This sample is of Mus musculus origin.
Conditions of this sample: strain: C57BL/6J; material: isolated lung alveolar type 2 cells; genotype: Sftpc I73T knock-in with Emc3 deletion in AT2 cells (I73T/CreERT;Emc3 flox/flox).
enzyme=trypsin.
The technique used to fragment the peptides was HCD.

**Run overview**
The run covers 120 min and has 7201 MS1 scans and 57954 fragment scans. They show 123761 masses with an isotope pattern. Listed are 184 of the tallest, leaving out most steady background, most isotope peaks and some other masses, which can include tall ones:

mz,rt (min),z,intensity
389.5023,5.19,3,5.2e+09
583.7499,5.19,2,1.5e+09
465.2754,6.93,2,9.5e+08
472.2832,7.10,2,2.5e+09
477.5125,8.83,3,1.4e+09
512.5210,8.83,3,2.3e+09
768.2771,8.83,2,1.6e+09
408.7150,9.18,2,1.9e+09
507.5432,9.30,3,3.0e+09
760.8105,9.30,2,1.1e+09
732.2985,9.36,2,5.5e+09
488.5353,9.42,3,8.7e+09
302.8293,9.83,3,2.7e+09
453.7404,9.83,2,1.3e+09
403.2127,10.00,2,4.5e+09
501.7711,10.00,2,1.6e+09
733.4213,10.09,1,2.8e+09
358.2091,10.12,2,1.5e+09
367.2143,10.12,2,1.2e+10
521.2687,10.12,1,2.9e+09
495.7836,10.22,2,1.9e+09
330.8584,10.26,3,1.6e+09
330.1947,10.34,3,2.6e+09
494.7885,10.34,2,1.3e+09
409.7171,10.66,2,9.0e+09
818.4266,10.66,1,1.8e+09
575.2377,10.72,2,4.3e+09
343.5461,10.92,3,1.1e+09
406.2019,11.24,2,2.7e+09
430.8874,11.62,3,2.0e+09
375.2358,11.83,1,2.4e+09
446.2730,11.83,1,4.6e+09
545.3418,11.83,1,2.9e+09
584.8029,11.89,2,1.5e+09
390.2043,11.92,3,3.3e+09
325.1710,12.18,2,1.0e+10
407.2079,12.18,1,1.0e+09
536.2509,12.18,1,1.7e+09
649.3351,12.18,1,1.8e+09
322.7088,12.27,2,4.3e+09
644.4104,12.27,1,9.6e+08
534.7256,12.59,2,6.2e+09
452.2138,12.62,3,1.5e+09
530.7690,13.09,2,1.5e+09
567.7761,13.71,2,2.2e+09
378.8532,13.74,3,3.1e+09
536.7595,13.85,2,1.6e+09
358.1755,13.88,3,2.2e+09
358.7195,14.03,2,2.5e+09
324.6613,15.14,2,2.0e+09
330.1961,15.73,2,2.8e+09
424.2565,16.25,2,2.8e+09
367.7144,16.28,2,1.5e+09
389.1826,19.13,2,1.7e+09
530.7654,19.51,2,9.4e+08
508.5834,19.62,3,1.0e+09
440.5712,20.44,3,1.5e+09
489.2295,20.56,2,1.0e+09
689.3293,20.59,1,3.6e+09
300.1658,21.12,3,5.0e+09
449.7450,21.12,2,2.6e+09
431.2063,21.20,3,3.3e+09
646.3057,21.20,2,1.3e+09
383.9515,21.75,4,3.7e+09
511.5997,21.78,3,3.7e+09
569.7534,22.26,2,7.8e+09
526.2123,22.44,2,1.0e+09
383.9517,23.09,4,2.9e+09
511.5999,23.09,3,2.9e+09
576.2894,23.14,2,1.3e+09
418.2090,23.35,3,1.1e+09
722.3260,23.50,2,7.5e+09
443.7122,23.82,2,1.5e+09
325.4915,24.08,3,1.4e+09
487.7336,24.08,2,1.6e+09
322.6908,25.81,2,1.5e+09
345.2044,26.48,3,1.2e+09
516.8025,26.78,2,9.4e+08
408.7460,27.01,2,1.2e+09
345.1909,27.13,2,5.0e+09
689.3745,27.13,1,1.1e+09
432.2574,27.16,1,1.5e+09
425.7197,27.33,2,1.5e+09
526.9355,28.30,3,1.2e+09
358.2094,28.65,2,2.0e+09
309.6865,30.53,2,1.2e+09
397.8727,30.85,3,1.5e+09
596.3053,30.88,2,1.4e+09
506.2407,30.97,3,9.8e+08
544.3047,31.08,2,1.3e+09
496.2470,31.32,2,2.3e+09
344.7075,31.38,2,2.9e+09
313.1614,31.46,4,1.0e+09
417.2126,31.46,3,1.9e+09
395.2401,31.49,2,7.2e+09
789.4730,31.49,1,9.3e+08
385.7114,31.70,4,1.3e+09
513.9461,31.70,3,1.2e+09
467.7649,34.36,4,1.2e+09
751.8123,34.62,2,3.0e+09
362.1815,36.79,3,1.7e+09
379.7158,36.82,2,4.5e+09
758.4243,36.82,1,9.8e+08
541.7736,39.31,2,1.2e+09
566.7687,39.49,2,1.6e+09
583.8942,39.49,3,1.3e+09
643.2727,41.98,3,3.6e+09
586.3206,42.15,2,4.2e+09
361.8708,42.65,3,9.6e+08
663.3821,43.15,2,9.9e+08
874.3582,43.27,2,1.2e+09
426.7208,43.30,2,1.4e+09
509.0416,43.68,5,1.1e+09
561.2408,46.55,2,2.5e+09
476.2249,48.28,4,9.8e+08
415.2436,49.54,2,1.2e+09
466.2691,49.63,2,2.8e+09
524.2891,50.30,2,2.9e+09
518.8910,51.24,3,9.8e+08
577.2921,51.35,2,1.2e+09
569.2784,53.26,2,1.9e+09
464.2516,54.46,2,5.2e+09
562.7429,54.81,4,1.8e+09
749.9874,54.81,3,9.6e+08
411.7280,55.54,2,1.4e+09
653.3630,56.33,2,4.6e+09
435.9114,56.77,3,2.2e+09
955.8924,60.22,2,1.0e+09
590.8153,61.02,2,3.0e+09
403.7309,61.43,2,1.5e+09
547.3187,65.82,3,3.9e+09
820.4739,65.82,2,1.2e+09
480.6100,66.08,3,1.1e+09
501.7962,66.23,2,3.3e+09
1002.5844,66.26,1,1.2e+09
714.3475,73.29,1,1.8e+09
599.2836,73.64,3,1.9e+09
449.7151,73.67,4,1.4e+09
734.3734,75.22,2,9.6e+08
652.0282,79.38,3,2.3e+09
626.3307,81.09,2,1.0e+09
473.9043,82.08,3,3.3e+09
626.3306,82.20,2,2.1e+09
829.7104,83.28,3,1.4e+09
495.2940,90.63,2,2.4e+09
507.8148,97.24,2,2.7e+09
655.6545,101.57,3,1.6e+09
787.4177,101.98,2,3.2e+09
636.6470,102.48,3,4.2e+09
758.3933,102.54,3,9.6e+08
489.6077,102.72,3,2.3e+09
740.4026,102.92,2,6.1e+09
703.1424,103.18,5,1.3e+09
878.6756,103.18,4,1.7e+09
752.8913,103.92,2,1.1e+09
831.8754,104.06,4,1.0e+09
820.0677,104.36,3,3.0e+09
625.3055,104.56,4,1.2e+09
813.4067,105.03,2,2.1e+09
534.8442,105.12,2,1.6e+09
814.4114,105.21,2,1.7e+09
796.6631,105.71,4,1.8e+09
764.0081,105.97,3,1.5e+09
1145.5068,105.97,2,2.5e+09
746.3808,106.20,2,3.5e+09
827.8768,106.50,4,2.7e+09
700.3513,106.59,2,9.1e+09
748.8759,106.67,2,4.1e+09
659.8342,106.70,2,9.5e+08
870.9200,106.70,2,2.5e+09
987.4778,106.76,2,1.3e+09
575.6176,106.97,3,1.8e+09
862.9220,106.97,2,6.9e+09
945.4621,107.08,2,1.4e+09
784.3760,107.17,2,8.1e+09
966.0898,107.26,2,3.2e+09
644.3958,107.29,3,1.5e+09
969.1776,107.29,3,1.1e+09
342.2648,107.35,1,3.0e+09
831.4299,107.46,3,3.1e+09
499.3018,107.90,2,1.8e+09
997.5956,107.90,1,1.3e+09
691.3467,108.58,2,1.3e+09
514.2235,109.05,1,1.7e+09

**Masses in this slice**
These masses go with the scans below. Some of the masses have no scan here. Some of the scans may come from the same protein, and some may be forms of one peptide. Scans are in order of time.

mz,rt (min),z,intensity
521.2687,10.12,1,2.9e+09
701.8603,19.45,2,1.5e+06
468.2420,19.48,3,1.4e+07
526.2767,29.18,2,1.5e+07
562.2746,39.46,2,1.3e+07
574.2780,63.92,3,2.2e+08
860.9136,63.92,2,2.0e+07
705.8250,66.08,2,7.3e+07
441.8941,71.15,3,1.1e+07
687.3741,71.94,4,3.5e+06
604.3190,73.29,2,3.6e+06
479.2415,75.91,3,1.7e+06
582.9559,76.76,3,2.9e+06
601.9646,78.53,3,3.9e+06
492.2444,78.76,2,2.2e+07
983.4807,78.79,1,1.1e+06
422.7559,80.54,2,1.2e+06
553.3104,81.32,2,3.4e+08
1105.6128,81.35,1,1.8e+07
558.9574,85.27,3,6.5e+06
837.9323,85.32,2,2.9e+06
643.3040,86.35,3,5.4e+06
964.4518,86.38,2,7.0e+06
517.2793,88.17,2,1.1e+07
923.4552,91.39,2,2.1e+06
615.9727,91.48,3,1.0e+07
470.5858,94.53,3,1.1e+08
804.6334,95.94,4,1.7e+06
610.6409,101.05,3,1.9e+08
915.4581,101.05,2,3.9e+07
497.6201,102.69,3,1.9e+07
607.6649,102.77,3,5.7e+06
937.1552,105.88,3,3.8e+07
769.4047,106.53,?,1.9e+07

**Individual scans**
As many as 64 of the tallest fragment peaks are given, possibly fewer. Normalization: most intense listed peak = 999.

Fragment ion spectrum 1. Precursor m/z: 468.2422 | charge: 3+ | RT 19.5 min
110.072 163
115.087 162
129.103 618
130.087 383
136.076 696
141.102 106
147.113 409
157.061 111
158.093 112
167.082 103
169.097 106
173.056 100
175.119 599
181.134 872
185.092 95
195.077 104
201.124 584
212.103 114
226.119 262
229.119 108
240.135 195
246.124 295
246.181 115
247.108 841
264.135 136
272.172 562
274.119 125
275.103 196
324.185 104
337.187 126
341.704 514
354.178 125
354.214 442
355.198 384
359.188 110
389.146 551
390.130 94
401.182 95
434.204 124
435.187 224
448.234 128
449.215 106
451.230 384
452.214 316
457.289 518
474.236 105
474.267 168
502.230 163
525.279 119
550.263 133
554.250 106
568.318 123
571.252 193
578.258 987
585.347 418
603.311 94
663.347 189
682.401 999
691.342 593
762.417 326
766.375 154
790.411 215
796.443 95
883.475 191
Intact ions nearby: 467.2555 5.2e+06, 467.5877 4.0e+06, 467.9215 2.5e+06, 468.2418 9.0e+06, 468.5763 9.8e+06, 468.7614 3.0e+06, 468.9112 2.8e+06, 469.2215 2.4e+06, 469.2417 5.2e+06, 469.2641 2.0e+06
Peak labels: y1 = 175.119, y2 = 272.172, y3 = 457.289, y4 = 585.347, y5 = 682.401, y5(2+) = 341.704, y6 = 796.443, y7 = 883.475, y1-NH3 = 158.093, y4-NH3 = 568.318, b2-H2O = 274.119, b2-NH3 = 275.103, b3-H2O = 389.146, b3-NH3 = 390.130, b4-H2O = 502.230, a2 = 264.135, int(NPQK[Carbamidomethyl]) = 525.279, imm(Y) = 136.076
Sequence: QYDISNPQK[Carbamidomethyl]PR (highly likely)

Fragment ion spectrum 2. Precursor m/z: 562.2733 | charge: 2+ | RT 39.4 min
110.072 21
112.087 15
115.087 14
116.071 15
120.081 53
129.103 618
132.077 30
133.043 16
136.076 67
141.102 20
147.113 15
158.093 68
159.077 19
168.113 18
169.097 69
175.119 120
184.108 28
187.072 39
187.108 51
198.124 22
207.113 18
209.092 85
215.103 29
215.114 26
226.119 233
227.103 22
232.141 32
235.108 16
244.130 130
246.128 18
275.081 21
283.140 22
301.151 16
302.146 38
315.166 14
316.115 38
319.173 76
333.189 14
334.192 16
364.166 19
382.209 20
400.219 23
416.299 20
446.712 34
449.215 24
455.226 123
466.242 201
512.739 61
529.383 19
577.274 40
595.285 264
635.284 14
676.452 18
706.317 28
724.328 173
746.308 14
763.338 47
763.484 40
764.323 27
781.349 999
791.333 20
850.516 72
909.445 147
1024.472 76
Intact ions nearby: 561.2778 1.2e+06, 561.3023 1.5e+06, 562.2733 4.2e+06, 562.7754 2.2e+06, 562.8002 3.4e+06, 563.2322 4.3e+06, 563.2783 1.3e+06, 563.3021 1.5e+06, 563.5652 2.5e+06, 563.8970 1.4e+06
Peak labels: y1 = 175.119, y2 = 232.141, y3 = 319.173, y4 = 466.242, y5 = 595.285, y6 = 724.328, y7 = 781.349, y8 = 909.445, y8(2+) = 455.226, y9 = 1024.472, y9(2+) = 512.739, b2 = 215.103, b4 = 400.219, b8(2+) = 446.712, y1-NH3 = 158.093, y2-NH3 = 215.114, y3-NH3 = 302.146, y4-NH3 = 449.215, y5-H2O = 577.274, y6-H2O = 706.317, y7-H2O = 763.338, y7-NH3 = 764.323, b4-H2O = 382.209, a2 = 187.108, int(GE-CO) = 159.077, int(GE) = 187.072, int(FS-CO) = 207.113, int(FS) = 235.108, int(DK) = 244.130, int(DKG) = 301.151, int(KGE) = 315.166, int(GEE) = 316.115, imm(R-NH3) = 112.087, imm(F) = 120.081
Sequence: VDKGEEFSGR (almost certain)

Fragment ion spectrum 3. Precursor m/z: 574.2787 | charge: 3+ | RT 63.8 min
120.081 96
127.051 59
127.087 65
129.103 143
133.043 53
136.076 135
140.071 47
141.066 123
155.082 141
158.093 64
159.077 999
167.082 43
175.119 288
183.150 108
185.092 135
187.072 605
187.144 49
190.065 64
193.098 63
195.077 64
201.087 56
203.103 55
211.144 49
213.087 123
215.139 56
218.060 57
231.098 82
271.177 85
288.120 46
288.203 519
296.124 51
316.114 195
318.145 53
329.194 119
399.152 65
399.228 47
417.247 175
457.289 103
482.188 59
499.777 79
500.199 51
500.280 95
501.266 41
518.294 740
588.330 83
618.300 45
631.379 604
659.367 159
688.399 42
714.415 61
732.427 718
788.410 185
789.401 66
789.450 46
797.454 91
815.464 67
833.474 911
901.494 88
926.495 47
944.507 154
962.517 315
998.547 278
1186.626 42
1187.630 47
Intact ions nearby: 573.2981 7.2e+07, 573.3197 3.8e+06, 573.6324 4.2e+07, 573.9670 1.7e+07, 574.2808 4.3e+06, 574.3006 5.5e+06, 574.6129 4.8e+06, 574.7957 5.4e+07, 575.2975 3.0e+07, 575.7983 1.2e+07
Peak labels: y1 = 175.119, y3 = 329.194, y4 = 457.289, y5 = 588.330, y6 = 659.367, y7 = 788.410, y8 = 901.494, y9 = 998.547, y9(2+) = 499.777, y11 = 1186.626, b2 = 218.060, y1-NH3 = 158.093, a1 = 133.043, a2 = 190.065, imm(Y) = 136.076, y9(2+) iso1 = 500.280, y11 iso1 = 1187.630
Sequence: C[Carbamidomethyl]GPGYSTPLEAMKGPR (almost certain)

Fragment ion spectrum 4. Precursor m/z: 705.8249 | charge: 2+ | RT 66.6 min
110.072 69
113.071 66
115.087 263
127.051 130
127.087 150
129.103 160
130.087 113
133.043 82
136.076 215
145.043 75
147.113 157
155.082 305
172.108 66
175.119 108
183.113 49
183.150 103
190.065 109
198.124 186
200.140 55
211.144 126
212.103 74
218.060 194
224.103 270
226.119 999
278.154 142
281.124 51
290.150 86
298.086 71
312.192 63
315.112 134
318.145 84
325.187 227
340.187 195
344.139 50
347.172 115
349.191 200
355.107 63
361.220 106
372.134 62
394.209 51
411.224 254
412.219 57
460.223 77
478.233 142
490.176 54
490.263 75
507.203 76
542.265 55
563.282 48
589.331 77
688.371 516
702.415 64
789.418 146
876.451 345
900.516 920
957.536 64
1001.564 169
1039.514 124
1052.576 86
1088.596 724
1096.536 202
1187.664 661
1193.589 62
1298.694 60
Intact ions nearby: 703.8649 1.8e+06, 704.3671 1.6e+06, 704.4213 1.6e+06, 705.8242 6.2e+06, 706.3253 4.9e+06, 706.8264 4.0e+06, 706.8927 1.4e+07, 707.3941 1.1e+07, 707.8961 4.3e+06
Compared with scan 3, this peptide measures about 310.18 Da lighter. Shared peaks include scan 3's b2. Shifted by that mass: that scan's y4 to 147.113 (y1 here), y5 to 278.154 (y2 here), y6 to 349.191 (y3 here), y7 to 478.233 (y4 here), y9 to 688.371 (y6 here).
Peak labels: y1 = 147.113, y2 = 278.154, y3 = 349.191, y4 = 478.233, y6 = 688.371, y7 = 789.418, y8 = 876.451, y9 = 1039.514, y10 = 1096.536, y11 = 1193.589, b2 = 218.060, b3 = 315.112, b4 = 372.134, y1-H2O = 129.103, y1-NH3 = 130.087, y4-H2O = 460.223, a1 = 133.043, a2 = 190.065, a4 = 344.139, int(GPG) = 212.103, int(TPL) = 312.192, int(PGY) = 318.145, int(PLE) = 340.187, int(PLEA) = 411.224, int(PLEAM) = 542.265, imm(Y) = 136.076
Sequence: C[Carbamidomethyl]GPGYSTPLEAMK (almost certain)

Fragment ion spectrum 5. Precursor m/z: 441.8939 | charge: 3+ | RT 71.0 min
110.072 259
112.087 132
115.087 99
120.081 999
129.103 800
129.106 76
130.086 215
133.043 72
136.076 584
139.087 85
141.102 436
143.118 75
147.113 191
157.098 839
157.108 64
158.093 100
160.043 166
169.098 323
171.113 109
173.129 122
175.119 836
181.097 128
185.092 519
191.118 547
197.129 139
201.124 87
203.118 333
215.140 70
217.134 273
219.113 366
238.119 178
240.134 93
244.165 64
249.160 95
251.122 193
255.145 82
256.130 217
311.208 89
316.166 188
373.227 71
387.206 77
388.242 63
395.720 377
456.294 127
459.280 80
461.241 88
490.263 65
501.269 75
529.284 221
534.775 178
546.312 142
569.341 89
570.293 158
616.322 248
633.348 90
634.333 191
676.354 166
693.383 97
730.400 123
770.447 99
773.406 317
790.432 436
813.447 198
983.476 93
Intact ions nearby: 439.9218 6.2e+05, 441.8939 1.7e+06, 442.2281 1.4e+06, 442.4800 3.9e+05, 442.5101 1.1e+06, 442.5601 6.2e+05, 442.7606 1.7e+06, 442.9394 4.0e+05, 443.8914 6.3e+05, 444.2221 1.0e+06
Peak labels: y1 = 175.119, y3 = 388.242, y4 = 459.280, y5 = 546.312, y6 = 693.383, y7 = 790.432, y7(2+) = 395.720, y8(2+) = 461.241, y9(2+) = 534.775, y10(2+) = 570.293, b2 = 185.092, b3 = 256.130, y1-H2O = 157.108, y1-NH3 = 158.093, y5-NH3 = 529.284, y6-NH3 = 676.354, y7-NH3 = 773.406, y7-NH3(2+) = 387.206, b3-H2O = 238.119, a2 = 157.098, int(PA-CO) = 141.102, int(PA) = 169.098, int(AF-CO) = 191.118, int(AF) = 219.113, int(PAF) = 316.166, int(PFSAGR) = 616.322, imm(R-NH3) = 112.087, imm(F) = 120.081
Sequence: SPAFMPFSAGRR (almost certain)

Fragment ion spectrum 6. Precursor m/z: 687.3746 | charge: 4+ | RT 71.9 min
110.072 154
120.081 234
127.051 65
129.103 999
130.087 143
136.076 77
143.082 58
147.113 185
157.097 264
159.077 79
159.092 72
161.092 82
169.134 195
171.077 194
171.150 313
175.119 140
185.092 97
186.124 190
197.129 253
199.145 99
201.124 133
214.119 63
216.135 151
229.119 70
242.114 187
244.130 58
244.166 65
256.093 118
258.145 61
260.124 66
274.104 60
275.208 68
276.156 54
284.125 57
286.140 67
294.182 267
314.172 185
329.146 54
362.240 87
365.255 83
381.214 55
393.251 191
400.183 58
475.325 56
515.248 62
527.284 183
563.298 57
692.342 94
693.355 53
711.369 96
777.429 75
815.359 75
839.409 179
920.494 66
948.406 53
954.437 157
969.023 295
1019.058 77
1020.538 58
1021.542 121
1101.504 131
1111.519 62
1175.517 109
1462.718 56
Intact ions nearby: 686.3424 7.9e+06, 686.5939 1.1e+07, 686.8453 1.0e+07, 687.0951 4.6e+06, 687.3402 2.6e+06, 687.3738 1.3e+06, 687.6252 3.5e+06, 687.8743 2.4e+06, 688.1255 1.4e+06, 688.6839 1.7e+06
Peak labels: y1 = 147.113, y2 = 275.208, y3 = 362.240, y4 = 475.325, y16(2+) = 920.494, y17(2+) = 969.023, b3 = 260.124, b6 = 515.248, b8 = 711.369, y1-H2O = 129.103, y1-NH3 = 130.087, b2-H2O = 171.077, b3-H2O = 242.114, b5-H2O = 400.183, b8-H2O = 693.355, a2 = 161.092, int(PPV) = 294.182, int(AEQ) = 329.146, int(SPPV) = 381.214, int(PPVV) = 393.251
Sequence: TSAASPPVVPSAEQPRPIVEEELSKK (highly likely)

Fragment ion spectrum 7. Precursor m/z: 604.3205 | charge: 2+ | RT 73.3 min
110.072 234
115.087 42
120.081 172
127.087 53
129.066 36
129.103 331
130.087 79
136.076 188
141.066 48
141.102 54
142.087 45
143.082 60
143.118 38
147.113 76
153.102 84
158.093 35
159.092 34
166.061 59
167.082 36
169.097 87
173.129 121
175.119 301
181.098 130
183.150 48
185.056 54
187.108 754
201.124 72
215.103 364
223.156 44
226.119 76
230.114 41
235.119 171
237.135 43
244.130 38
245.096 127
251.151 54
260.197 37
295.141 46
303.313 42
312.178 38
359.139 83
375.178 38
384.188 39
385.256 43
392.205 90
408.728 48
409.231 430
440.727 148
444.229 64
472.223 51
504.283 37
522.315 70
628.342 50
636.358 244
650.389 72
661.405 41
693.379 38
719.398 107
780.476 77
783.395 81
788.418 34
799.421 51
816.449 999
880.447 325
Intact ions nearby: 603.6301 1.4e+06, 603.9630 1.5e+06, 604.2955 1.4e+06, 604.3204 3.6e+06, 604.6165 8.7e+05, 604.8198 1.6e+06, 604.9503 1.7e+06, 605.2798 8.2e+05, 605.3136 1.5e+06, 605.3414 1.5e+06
Peak labels: y1 = 175.119, y2 = 312.178, y3 = 409.231, y4 = 522.315, y5 = 636.358, y6 = 783.395, y6(2+) = 392.205, y7 = 880.447, y7(2+) = 440.727, b2 = 215.103, y1-NH3 = 158.093, y6-CH4SO = 719.398, y7-CH4SO = 816.449, y7-CH4SO(2+) = 408.728, a2 = 187.108, int(PH) = 235.119, int(PM[Oxidation]) = 245.096, int(PM[Oxidation]N) = 359.139, int(IPM[Oxidation]N) = 472.223, imm(H) = 110.072
Sequence: DVIPM[Oxidation]NLPHR (almost certain)

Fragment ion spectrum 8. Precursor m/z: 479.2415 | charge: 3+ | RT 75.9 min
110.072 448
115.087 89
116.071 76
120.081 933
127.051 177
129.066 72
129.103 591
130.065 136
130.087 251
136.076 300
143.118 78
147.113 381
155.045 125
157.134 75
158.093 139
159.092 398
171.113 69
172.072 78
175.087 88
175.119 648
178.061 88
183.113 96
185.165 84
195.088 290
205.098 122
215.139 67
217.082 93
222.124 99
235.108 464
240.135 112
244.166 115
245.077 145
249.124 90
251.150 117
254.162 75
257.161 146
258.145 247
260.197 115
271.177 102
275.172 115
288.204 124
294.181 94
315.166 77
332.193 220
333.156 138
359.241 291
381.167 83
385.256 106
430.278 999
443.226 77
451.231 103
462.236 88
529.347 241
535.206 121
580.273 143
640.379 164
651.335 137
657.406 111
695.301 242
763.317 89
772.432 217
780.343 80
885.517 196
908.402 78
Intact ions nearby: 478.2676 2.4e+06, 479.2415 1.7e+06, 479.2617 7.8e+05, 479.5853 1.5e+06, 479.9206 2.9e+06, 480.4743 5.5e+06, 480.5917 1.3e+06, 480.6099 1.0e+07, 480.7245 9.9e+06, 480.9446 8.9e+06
Peak labels: y1 = 147.113, y2 = 260.197, y5 = 651.335, b5 = 443.226, y1-H2O = 129.103, y1-NH3 = 130.087, imm(F) = 120.081
Sequence: KGGEADNLDEFLK (highly likely)
Apparently also in the isolation window: GNWGHLDQVAALR [z=3] - b2 = 172.072, y1 = 175.119, y2 = 288.204, y3 = 359.241, y4 = 430.278, y5 = 529.347, y6 = 657.406, y7 = 772.432, b7 = 780.343, y8 = 885.517, b8 = 908.402

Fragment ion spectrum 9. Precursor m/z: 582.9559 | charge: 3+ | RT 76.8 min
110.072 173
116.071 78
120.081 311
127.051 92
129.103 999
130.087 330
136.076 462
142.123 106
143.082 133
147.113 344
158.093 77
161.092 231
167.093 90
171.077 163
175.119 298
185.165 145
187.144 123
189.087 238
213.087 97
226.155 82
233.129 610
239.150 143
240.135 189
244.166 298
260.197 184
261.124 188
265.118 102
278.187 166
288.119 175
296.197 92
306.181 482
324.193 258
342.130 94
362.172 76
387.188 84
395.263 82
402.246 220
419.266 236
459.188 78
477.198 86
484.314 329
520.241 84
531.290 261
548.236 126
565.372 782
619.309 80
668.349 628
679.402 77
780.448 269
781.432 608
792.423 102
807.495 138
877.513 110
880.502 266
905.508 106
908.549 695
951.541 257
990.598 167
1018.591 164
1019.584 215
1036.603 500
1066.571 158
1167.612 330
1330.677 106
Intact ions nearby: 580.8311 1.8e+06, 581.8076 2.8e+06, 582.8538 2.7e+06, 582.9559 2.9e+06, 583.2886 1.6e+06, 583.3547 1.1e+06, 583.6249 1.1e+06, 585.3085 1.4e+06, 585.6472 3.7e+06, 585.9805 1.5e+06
Peak labels: y1 = 175.119, y3 = 402.246, y4 = 531.290, y5 = 668.349, y6 = 781.432, y7 = 880.502, y8 = 951.541, y9 = 1066.571, y10 = 1167.612, y11 = 1330.677, b2 = 189.087, y1-NH3 = 158.093, b2-H2O = 171.077, a2 = 161.092, int(TDA) = 288.119, int(PYT) = 362.172, int(TDAV) = 387.188, int(PYTD) = 477.198, int(PYTDA) = 548.236, imm(H) = 110.072, imm(Y) = 136.076
Sequence: TSMPYTDAVIHEVQR (almost certain)

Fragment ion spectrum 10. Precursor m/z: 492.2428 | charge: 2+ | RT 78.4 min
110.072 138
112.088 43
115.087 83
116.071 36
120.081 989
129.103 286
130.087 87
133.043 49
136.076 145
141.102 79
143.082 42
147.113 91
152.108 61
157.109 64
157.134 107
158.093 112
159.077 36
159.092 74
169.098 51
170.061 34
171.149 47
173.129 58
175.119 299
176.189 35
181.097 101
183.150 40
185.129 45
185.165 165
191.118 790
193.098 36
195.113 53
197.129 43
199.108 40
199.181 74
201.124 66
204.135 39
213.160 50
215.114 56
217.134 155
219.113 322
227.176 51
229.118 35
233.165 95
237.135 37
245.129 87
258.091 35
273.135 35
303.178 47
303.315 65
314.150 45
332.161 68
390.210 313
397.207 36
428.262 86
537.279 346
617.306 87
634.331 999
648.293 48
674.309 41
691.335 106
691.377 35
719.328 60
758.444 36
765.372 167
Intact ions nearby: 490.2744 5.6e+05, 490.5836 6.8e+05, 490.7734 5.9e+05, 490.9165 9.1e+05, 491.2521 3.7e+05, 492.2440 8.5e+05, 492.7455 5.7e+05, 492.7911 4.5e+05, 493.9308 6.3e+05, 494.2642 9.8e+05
Peak labels: y1 = 175.119, y3 = 303.178, y4 = 390.210, y5 = 537.279, y6 = 634.331, y7 = 765.372, b2 = 219.113, y1-H2O = 157.109, y1-NH3 = 158.093, y2-NH3 = 215.114, y6-NH3 = 617.306, a2 = 191.118, int(SA) = 159.077, int(PF-CO) = 217.134, int(PF) = 245.129, int(PFS-H2O) = 314.150, int(PFS) = 332.161, imm(R-NH3) = 112.088, imm(F) = 120.081
Sequence: AFMPFSAGR (almost certain)

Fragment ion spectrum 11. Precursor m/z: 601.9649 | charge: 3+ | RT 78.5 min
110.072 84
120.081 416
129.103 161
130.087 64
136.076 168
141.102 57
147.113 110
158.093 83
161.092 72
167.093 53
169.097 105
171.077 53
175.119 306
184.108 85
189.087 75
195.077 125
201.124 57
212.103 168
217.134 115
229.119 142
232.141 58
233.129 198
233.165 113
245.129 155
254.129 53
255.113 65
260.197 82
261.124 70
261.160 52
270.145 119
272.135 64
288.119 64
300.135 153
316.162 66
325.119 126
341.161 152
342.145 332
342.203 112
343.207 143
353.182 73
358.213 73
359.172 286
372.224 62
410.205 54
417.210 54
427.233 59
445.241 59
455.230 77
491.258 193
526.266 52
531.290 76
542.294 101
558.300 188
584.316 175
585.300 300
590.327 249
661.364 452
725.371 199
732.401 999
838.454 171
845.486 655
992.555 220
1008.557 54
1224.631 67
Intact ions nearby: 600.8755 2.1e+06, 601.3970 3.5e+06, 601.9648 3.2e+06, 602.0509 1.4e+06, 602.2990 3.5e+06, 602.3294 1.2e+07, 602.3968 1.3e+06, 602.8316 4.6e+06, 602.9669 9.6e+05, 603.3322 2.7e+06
Peak labels: y1 = 175.119, y4 = 531.290, y5 = 725.371, y6 = 838.454, y8 = 1008.557, y10 = 1224.631, b2 = 189.087, y1-NH3 = 158.093, b2-H2O = 171.077, a2 = 161.092, imm(H) = 110.072, imm(Y) = 136.076
Sequence: TSMPYTDAVIH[Carbamidomethyl]EVQR (about even)

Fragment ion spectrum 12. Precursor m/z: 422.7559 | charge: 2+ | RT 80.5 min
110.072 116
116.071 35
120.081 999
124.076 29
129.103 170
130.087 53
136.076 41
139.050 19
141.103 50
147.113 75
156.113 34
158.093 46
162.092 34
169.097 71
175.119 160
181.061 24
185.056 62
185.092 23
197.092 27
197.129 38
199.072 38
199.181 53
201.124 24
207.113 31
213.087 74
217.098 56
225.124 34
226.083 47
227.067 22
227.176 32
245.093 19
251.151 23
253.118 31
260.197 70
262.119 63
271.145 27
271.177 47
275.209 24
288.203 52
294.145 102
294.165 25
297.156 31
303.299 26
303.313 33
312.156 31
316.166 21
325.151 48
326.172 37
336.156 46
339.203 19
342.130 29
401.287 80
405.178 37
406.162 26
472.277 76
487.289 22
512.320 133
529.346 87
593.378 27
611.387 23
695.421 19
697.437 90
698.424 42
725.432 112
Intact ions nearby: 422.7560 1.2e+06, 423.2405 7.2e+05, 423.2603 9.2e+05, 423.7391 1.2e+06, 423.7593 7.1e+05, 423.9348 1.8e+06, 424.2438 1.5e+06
Peak labels: y1 = 175.119, y2 = 288.203, y3 = 401.287, y4 = 529.346, y6 = 697.437, b2 = 217.098, b3 = 316.166, y1-NH3 = 158.093, y2-NH3 = 271.177, y4-NH3 = 512.320, y5-NH3 = 611.387, int(S[Dehydrated]V-CO) = 141.103, int(S[Dehydrated]V) = 169.097, int(IL-CO) = 199.181, int(IL) = 227.176, int(S[Dehydrated]VQ) = 297.156, imm(F) = 120.081
Sequence: FS[Dehydrated]VQILR (highly likely)

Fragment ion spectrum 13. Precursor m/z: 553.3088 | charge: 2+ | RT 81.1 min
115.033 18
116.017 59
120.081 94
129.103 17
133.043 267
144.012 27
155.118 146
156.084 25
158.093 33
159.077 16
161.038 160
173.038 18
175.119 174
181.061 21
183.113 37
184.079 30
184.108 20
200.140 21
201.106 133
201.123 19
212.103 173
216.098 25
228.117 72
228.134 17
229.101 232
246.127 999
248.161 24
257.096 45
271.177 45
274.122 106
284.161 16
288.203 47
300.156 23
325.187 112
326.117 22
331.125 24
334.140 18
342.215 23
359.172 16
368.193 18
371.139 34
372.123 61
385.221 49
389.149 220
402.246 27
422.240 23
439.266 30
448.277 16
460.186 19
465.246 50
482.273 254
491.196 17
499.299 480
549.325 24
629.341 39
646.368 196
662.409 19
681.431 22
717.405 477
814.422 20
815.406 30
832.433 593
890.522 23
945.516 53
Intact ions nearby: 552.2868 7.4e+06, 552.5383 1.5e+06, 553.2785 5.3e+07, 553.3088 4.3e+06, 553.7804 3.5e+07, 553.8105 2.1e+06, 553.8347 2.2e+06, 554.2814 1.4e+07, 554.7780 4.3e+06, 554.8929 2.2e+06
Peak labels: y2 = 248.161, y4 = 448.277, y5 = 549.325, y6 = 662.409, y8 = 890.522, b2 = 216.098, b3 = 331.125, y1-H2O = 129.103
Sequence: SQDLLTSLTK (highly likely)

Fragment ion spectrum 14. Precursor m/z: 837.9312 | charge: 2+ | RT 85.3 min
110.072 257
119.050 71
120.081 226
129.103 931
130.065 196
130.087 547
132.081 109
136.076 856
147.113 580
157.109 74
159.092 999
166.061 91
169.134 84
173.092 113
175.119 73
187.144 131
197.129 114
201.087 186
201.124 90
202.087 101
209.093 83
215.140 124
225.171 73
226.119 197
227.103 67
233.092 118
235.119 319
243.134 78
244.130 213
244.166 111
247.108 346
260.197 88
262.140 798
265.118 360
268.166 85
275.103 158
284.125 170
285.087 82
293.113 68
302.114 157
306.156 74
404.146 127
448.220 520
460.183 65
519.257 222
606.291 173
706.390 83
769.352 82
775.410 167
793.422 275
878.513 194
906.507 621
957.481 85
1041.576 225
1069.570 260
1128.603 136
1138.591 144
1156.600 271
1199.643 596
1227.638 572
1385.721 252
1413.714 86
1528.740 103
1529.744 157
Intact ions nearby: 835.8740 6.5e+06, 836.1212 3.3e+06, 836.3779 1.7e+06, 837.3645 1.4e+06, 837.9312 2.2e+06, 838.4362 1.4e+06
Peak labels: y1 = 147.113, y2 = 262.140, y3 = 448.220, y4 = 519.257, y5 = 606.291, y6 = 769.352, b6 = 706.390, b7 = 793.422, b8 = 906.507, b9 = 1069.570, b10 = 1156.600, b11 = 1227.638, b12 = 1413.714, b13 = 1528.740, y1-H2O = 129.103, y1-NH3 = 130.087, y2-H2O = 244.130, b7-H2O = 775.410, b10-H2O = 1138.591, a8 = 878.513, a9 = 1041.576, a10 = 1128.603, a11 = 1199.643, a12 = 1385.721, int(AT) = 173.092, int(SL) = 201.124, int(WD) = 302.114, int(SAWD) = 460.183, imm(Y) = 136.076, imm(W) = 159.092, b13 iso1 = 1529.744
Sequence: RLYATTSLYSAWDK (almost certain)

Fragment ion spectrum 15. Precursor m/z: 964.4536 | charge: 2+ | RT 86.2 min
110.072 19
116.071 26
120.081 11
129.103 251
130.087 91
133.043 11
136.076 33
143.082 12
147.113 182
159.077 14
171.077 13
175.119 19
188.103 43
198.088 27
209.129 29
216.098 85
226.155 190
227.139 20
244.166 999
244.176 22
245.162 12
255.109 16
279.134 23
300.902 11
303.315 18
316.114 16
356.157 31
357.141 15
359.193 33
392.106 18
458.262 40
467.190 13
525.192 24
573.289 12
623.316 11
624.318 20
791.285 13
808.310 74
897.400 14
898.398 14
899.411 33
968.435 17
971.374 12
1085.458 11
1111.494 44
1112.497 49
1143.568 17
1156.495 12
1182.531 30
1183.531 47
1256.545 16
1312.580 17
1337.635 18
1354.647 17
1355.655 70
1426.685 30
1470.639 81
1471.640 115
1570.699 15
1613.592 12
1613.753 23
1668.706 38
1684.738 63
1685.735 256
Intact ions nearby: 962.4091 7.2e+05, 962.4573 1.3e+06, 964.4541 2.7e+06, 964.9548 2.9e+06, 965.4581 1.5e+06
Peak labels: y1 = 147.113, y2 = 244.166, y3 = 359.193, y4 = 458.262, y5 = 573.289, y12 = 1354.647, b2 = 216.098, b8 = 808.310, b9 = 971.374, b12 = 1256.545, b14 = 1470.639, b16 = 1684.738, y1-H2O = 129.103, y1-NH3 = 130.087, y2-H2O = 226.155, y2-NH3 = 227.139, y12-NH3 = 1337.635, b2-H2O = 198.088, b3-H2O = 255.109, b4-H2O = 356.157, b4-NH3 = 357.141, b8-NH3 = 791.285, a2 = 188.103, int(TG) = 159.077, imm(Y) = 136.076, b14 iso1 = 1471.640
Sequence: NTGTEAPDYLATVDVDPK, carrying a sodium ion in place of a proton (+21.982 Da) at an undetermined site (highly likely)

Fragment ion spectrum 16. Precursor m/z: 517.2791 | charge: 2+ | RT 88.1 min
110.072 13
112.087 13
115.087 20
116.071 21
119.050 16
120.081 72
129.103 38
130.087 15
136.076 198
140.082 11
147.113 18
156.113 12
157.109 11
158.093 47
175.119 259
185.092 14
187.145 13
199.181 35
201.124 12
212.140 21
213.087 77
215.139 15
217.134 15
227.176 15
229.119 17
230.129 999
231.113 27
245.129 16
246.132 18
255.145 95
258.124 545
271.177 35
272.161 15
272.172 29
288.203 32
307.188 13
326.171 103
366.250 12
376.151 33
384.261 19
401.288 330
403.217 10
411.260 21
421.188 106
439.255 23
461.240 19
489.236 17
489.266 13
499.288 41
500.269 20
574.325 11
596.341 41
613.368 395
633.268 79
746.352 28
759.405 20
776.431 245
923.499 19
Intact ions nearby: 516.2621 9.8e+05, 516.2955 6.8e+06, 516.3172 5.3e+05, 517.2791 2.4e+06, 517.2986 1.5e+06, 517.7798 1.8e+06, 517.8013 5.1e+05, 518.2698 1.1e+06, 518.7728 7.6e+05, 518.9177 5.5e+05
Peak labels: -
Sequence: no peptide assigned

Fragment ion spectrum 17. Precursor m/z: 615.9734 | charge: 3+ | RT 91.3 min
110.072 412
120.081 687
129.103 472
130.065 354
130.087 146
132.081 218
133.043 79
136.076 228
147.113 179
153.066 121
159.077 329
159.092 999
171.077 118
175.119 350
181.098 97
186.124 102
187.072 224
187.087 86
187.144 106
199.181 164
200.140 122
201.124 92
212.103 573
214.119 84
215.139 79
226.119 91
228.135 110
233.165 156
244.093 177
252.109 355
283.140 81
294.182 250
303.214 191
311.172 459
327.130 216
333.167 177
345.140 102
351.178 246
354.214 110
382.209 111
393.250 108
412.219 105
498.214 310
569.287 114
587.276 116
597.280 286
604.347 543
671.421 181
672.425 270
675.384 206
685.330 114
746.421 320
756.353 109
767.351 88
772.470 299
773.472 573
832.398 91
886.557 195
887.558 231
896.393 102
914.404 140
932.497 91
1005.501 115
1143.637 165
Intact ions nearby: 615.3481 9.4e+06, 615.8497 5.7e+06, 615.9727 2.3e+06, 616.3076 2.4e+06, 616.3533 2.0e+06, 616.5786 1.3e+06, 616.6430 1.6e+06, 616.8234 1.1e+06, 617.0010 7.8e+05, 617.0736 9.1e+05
Peak labels: y1 = 147.113, y2 = 294.182, y3 = 393.250, y5 = 604.347, y6 = 675.384, y7 = 746.421, y8 = 932.497, b2 = 252.109, b3 = 351.178, b4 = 498.214, b5 = 597.280, b8 = 914.404, y1-H2O = 129.103, y1-NH3 = 130.087, b3-H2O = 333.167, b7-H2O = 767.351, b8-H2O = 896.393, a5 = 569.287, int(APN) = 283.140, int(PNV) = 311.172, int(APNV) = 382.209, imm(H) = 110.072, imm(F) = 120.081, imm(W) = 159.092
Sequence: HNVM[Oxidation]VSTEWAAPNVFK (almost certain)
Apparently also in the isolation window: DAGTITGLNVLR [z=2] - y1 = 175.119, b2 = 187.072, b3 = 244.093, b4 = 345.140, y6 = 671.421, y7 = 772.470

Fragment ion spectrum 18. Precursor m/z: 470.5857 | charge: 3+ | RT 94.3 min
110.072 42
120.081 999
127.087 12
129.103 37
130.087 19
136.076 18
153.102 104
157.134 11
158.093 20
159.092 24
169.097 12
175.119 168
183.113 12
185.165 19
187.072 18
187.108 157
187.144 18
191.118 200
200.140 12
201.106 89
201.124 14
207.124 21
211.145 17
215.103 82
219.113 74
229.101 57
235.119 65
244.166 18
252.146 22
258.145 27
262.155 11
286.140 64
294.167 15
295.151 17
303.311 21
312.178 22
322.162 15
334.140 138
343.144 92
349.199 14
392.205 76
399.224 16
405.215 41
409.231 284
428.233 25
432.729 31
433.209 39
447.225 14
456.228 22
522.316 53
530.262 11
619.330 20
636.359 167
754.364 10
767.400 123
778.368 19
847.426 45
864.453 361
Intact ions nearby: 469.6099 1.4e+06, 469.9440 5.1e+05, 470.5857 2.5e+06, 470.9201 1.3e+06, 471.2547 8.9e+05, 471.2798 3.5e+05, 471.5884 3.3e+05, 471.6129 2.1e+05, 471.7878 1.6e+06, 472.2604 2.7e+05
Relative to scan 7, the neutral mass is about 202.11 Da heavier. Shared peaks include that scan's y1, y2, y3, y4 and y5.
Peak labels: y1 = 175.119, y2 = 312.178, y3 = 409.231, y4 = 522.316, y5 = 636.359, y6 = 767.400, y7 = 864.453, y7(2+) = 432.729, b2 = 219.113, b3 = 334.140, b4 = 433.209, y1-NH3 = 158.093, y2-H2O = 294.167, y2-NH3 = 295.151, y3-NH3 = 392.205, y5-NH3 = 619.330, y7-NH3 = 847.426, a2 = 191.118, a4 = 405.215, int(AD) = 187.072, int(DV-CO) = 187.108, int(PM-CO) = 201.106, int(PH-CO) = 207.124, int(IP) = 211.145, int(DV) = 215.103, int(PM) = 229.101, int(PH) = 235.119, int(ADV) = 286.140, int(PMN) = 343.144, int(ADVI) = 399.224, int(IPMN) = 456.228, imm(H) = 110.072, imm(F) = 120.081
Sequence: FADVIPMNLPHR (almost certain)

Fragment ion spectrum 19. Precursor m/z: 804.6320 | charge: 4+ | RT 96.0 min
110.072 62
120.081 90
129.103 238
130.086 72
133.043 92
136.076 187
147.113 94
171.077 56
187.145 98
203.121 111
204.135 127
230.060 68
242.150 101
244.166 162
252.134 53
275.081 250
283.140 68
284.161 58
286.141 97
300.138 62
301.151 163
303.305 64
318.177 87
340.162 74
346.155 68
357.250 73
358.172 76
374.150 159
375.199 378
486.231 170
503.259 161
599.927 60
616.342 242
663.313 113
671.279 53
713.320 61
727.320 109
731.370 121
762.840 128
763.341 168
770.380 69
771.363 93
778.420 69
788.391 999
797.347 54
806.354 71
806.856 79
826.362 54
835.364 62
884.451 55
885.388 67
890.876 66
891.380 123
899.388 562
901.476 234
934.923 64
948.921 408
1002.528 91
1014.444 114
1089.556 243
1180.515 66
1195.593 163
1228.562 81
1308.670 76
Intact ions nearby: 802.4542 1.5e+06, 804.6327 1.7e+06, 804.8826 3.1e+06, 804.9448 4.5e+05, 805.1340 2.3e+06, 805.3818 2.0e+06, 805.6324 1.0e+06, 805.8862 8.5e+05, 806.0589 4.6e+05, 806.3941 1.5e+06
Peak labels: y1 = 147.113, y2 = 204.135, y3 = 318.177, y4 = 375.199, y5 = 503.259, y5(2+) = 252.134, y6 = 616.342, y7 = 731.370, y8 = 788.391, y9 = 901.476, y10 = 1002.528, y11 = 1089.556, b2 = 275.081, b3 = 374.150, b10 = 1180.515, b12(2+) = 727.320, b13(2+) = 762.840, b14(2+) = 806.354, b16(3+) = 599.927, b17(2+) = 948.921, b18(2+) = 1014.444, y1-H2O = 129.103, y1-NH3 = 130.086, y3-NH3 = 301.151, y4-NH3 = 358.172, y5-NH3 = 486.231, y8-H2O = 770.380, y8-NH3 = 771.363, y9-NH3 = 884.451, b14-H2O(2+) = 797.347, b16-NH3(2+) = 890.876, a1 = 133.043, a3 = 346.155, int(LQ) = 242.150, int(GEV) = 286.141, imm(H) = 110.072, b13(2+) iso1 = 763.341, b14(2+) iso1 = 806.856, b16-NH3(2+) iso1 = 891.380
Sequence: C[Carbamidomethyl]NVSSLHTSH[Carbamidomethyl]C[Carbamidomethyl]LASGEVMVSTLGDLQGNGK (less likely); or C[Carbamidomethyl]NVSSLH[Carbamidomethyl]TSHC[Carbamidomethyl]LASGEVMVSTLGDLQGNGK (less likely)
The peaks do not settle the modification site.

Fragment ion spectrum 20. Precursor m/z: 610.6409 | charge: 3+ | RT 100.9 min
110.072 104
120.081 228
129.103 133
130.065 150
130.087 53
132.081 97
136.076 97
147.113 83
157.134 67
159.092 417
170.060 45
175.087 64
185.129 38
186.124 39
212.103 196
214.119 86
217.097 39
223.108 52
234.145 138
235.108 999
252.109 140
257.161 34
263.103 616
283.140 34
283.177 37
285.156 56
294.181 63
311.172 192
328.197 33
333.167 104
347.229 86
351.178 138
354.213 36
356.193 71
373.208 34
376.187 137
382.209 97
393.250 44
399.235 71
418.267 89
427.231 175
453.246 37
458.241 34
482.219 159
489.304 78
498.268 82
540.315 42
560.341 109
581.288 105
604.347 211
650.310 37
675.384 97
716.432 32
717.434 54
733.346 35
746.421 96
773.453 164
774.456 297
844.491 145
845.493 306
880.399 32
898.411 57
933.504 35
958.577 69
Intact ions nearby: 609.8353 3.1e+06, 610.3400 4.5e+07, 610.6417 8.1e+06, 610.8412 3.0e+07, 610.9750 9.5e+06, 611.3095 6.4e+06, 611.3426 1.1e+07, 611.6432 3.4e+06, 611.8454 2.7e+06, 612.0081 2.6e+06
Against scan 17, this peptide measures about 16.00 Da lighter. Recurring here: that scan's b2, b3, y1, y2, y3, y5, y6 and y7. Shifted by that mass: that scan's b4 to 482.219, b5 to 581.288, b8 to 898.411.
Peak labels: y1 = 147.113, y2 = 294.181, y3 = 393.250, y5 = 604.347, y6 = 675.384, y7 = 746.421, b2 = 252.109, b3 = 351.178, b4 = 482.219, b5 = 581.288, b8 = 898.411, y1-H2O = 129.103, y1-NH3 = 130.087, y8-NH3(2+) = 458.241, b3-H2O = 333.167, b6-H2O = 650.310, b8-H2O = 880.399, int(APN) = 283.140, int(PNV) = 311.172, int(APNV) = 382.209, imm(H) = 110.072, imm(F) = 120.081, imm(W) = 159.092
Sequence: HNVMVSTEWAAPNVFK (almost certain)
Apparently also in the isolation window: DFLAGGVAAAISK [z=2] - y2 = 234.145, b2 = 263.103, y3 = 347.229, b3 = 376.187, y4 = 418.267, y5 = 489.304, y6 = 560.341, y8 = 716.432, y9 = 773.453, y10 = 844.491

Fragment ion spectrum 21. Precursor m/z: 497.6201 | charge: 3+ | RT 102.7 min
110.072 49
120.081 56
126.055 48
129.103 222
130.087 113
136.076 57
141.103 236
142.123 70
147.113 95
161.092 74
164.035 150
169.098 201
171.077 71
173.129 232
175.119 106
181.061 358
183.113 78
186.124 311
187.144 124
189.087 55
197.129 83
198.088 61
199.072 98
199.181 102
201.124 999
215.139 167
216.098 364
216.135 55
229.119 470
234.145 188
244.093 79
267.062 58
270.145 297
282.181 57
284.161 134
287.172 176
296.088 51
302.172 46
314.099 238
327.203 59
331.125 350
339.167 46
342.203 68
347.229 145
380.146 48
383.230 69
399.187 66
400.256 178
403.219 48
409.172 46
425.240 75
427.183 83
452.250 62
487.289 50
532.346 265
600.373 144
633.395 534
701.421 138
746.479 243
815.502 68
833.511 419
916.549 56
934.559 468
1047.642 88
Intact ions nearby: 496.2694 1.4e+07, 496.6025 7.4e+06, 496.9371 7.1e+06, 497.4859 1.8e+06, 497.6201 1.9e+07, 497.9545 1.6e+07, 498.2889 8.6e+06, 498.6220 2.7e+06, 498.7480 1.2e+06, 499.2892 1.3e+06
Against scan 13, the neutral mass is about 385.24 Da heavier. The peaks in common include that scan's b2 and b3. Moved by the same mass: that scan's y2 to 633.395 (y5 here), y4 to 833.511 (y7 here), y5 to 934.559 (y8 here), y6 to 1047.642 (y9 here).
Peak labels: y1 = 147.113, y2 = 234.145, y3 = 347.229, y4 = 532.346, y5 = 633.395, y6 = 746.479, y7 = 833.511, y8 = 934.559, y9 = 1047.642, b2 = 216.098, b3 = 331.125, y1-H2O = 129.103, y1-NH3 = 130.087, y2-H2O = 216.135, y7-H2O = 815.502, y8-H2O = 916.549, b2-H2O = 198.088, b2-NH3 = 199.072, b3-NH3 = 314.099, b4-NH3 = 427.183, int(LTS-H2O) = 284.161, int(LTS) = 302.172, int(DLL) = 342.203, int(LTK[Carbamidomethyl]) = 400.256, int(TSLT) = 403.219, int(SLTK[Carbamidomethyl]) = 487.289
Sequence: SQDLLTSLTK[Carbamidomethyl]LSK (highly likely)

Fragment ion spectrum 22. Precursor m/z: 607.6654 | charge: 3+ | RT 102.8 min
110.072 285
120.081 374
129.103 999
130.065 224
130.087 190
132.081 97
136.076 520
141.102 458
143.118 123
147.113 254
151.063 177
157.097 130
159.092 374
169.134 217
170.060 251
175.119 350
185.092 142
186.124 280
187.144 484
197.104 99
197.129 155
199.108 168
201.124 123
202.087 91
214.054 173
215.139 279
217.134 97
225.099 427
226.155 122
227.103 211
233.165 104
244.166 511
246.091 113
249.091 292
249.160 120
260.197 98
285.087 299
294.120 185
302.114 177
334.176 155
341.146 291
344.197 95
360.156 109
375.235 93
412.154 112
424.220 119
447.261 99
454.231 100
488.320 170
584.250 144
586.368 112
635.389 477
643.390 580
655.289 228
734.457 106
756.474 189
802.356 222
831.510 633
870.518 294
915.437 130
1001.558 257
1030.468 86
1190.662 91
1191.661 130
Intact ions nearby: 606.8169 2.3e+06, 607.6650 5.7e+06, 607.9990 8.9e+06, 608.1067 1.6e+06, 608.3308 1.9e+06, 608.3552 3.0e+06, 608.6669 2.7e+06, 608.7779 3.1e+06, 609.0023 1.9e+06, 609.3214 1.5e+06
Peak labels: y1 = 175.119, y3 = 375.235, y4 = 488.320, y5 = 635.389, y6 = 734.457, y7 = 831.510, y10 = 1190.662, imm(F) = 120.081, y10 iso1 = 1191.661
Sequence: KMEGK[Carbamidomethyl]PFDPVFILSR (about even); or K[Carbamidomethyl]MEGKPFDPVFILSR (less likely); or KME[Carbamidomethyl]GKPFDPVFILSR (less likely)
The peaks do not settle the modification site.

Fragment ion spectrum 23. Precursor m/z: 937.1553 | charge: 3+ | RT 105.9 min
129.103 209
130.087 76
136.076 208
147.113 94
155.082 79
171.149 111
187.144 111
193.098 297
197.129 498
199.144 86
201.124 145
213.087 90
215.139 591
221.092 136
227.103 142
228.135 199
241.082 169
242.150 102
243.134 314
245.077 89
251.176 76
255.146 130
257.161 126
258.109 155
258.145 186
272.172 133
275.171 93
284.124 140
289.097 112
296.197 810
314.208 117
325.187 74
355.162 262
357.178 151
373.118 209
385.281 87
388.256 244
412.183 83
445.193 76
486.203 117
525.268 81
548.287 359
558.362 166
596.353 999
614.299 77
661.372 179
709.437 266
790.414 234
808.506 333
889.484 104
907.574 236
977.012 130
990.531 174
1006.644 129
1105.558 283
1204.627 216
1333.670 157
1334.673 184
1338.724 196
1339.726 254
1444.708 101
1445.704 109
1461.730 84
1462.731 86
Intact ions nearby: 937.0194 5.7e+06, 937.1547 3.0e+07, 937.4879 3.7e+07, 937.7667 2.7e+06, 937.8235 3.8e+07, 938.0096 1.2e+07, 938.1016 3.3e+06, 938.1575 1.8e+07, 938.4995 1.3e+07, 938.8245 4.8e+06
Peak labels: y2 = 272.172, y6 = 596.353, y7 = 709.437, y8 = 808.506, y9 = 907.574, y10 = 1006.644, y13 = 1338.724, b2 = 221.092, y2-NH3 = 255.146, a2 = 193.098, int(AGV) = 228.135, int(GPE) = 284.124, int(PAGV) = 325.187, int(PEQ) = 355.162, int(PDC[Carbamidomethyl]) = 373.118, int(GPEQ) = 412.183, int(LPDC[Carbamidomethyl]) = 486.203, int(PDC[Carbamidomethyl]LK) = 614.299, imm(Y) = 136.076, y13 iso1 = 1339.726
Sequence: GYLGPEQLPDC[Carbamidomethyl]LKGC[Carbamidomethyl]DVVVIPAGVPR (highly likely)

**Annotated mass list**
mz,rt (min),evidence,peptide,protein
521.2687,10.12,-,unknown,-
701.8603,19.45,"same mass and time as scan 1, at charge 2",QYDISNPQK[Carbamidomethyl]PR,Selenbp1 (or a close relative)
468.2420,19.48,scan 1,QYDISNPQK[Carbamidomethyl]PR,Selenbp1 (or a close relative)
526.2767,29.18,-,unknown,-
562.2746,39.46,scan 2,VDKGEEFSGR,Cyp2f2
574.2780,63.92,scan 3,C[Carbamidomethyl]GPGYSTPLEAMKGPR,Selenbp1
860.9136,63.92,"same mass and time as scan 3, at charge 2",C[Carbamidomethyl]GPGYSTPLEAMKGPR,Selenbp1
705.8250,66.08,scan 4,C[Carbamidomethyl]GPGYSTPLEAMK,Selenbp1
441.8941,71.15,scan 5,SPAFMPFSAGRR,Cyp2f2
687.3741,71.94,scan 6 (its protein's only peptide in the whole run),TSAASPPVVPSAEQPRPIVEEELSKK,Ppp1r2 (rests on one peptide)
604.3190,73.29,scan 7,DVIPM[Oxidation]NLPHR,Cyp2f2
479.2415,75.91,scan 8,KGGEADNLDEFLK,Rad21
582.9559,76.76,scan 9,TSMPYTDAVIHEVQR,Cyp2f2
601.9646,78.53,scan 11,TSMPYTDAVIH[Carbamidomethyl]EVQR (only a guess),"Cyp2f2, if the peptide is right"
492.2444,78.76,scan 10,AFMPFSAGR,Cyp2f2 (or a close relative)
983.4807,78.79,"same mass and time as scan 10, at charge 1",AFMPFSAGR,Cyp2f2 (or a close relative)
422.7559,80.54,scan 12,FS[Dehydrated]VQILR,Cyp2f2
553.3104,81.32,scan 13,SQDLLTSLTK,Cyp2f2
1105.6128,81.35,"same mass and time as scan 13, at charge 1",SQDLLTSLTK,Cyp2f2
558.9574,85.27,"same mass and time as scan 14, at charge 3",RLYATTSLYSAWDK,Selenbp1
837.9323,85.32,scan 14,RLYATTSLYSAWDK,Selenbp1
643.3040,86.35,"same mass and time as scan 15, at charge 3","NTGTEAPDYLATVDVDPK, carrying a sodium ion in place of a proton (+21.982 Da) at an undetermined site",Selenbp1 (or a close relative)
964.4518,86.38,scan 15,"NTGTEAPDYLATVDVDPK and a sodium ion in place of a proton (+21.982 Da), position not fixed by the fragments",Selenbp1 (or a close relative)
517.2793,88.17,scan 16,unknown,-
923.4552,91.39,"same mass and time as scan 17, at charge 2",HNVM[Oxidation]VSTEWAAPNVFK,Selenbp1 (or a close relative)
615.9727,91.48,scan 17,HNVM[Oxidation]VSTEWAAPNVFK,Selenbp1 (or a close relative)
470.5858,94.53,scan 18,FADVIPMNLPHR,Cyp2f2
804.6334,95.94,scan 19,C[Carbamidomethyl]NVSSLHTSH[Carbamidomethyl]C[Carbamidomethyl]LASGEVMVSTLGDLQGNGK (only a guess),"Selenbp1, if the peptide is right"
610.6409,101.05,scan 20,HNVMVSTEWAAPNVFK,Selenbp1 (or a close relative)
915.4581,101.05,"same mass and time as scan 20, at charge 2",HNVMVSTEWAAPNVFK,Selenbp1 (or a close relative)
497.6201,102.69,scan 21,SQDLLTSLTK[Carbamidomethyl]LSK,Cyp2f2
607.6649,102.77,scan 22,KMEGK[Carbamidomethyl]PFDPVFILSR (uncertain),"Cyp2f2, if the peptide is right"
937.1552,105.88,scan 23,GYLGPEQLPDC[Carbamidomethyl]LKGC[Carbamidomethyl]DVVVIPAGVPR,Mdh2
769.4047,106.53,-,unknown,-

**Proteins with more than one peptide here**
- Scans 1, 3, 4, 14, 15, 17 and 20: 6 peptides of Methanethiol oxidase (Selenbp1, P17563). These scans cover residues 8-23, 35-52, 196-211, 334-344 and 398-411 of its 472 residues. 3 of the peptides could also come from a close relative. Scan 19 may belong here too.
- Scans 2, 5, 7, 9, 10, 12, 13, 18 and 21: 9 peptides of Cytochrome P450 2F2 (Cyp2f2, P33267). These scans cover residues 48-60, 89-98, 127-133, 344-370 and 423-434 of its 491 residues. 1 of the peptides could also come from a close relative. Scans 11 and 22 may belong here too.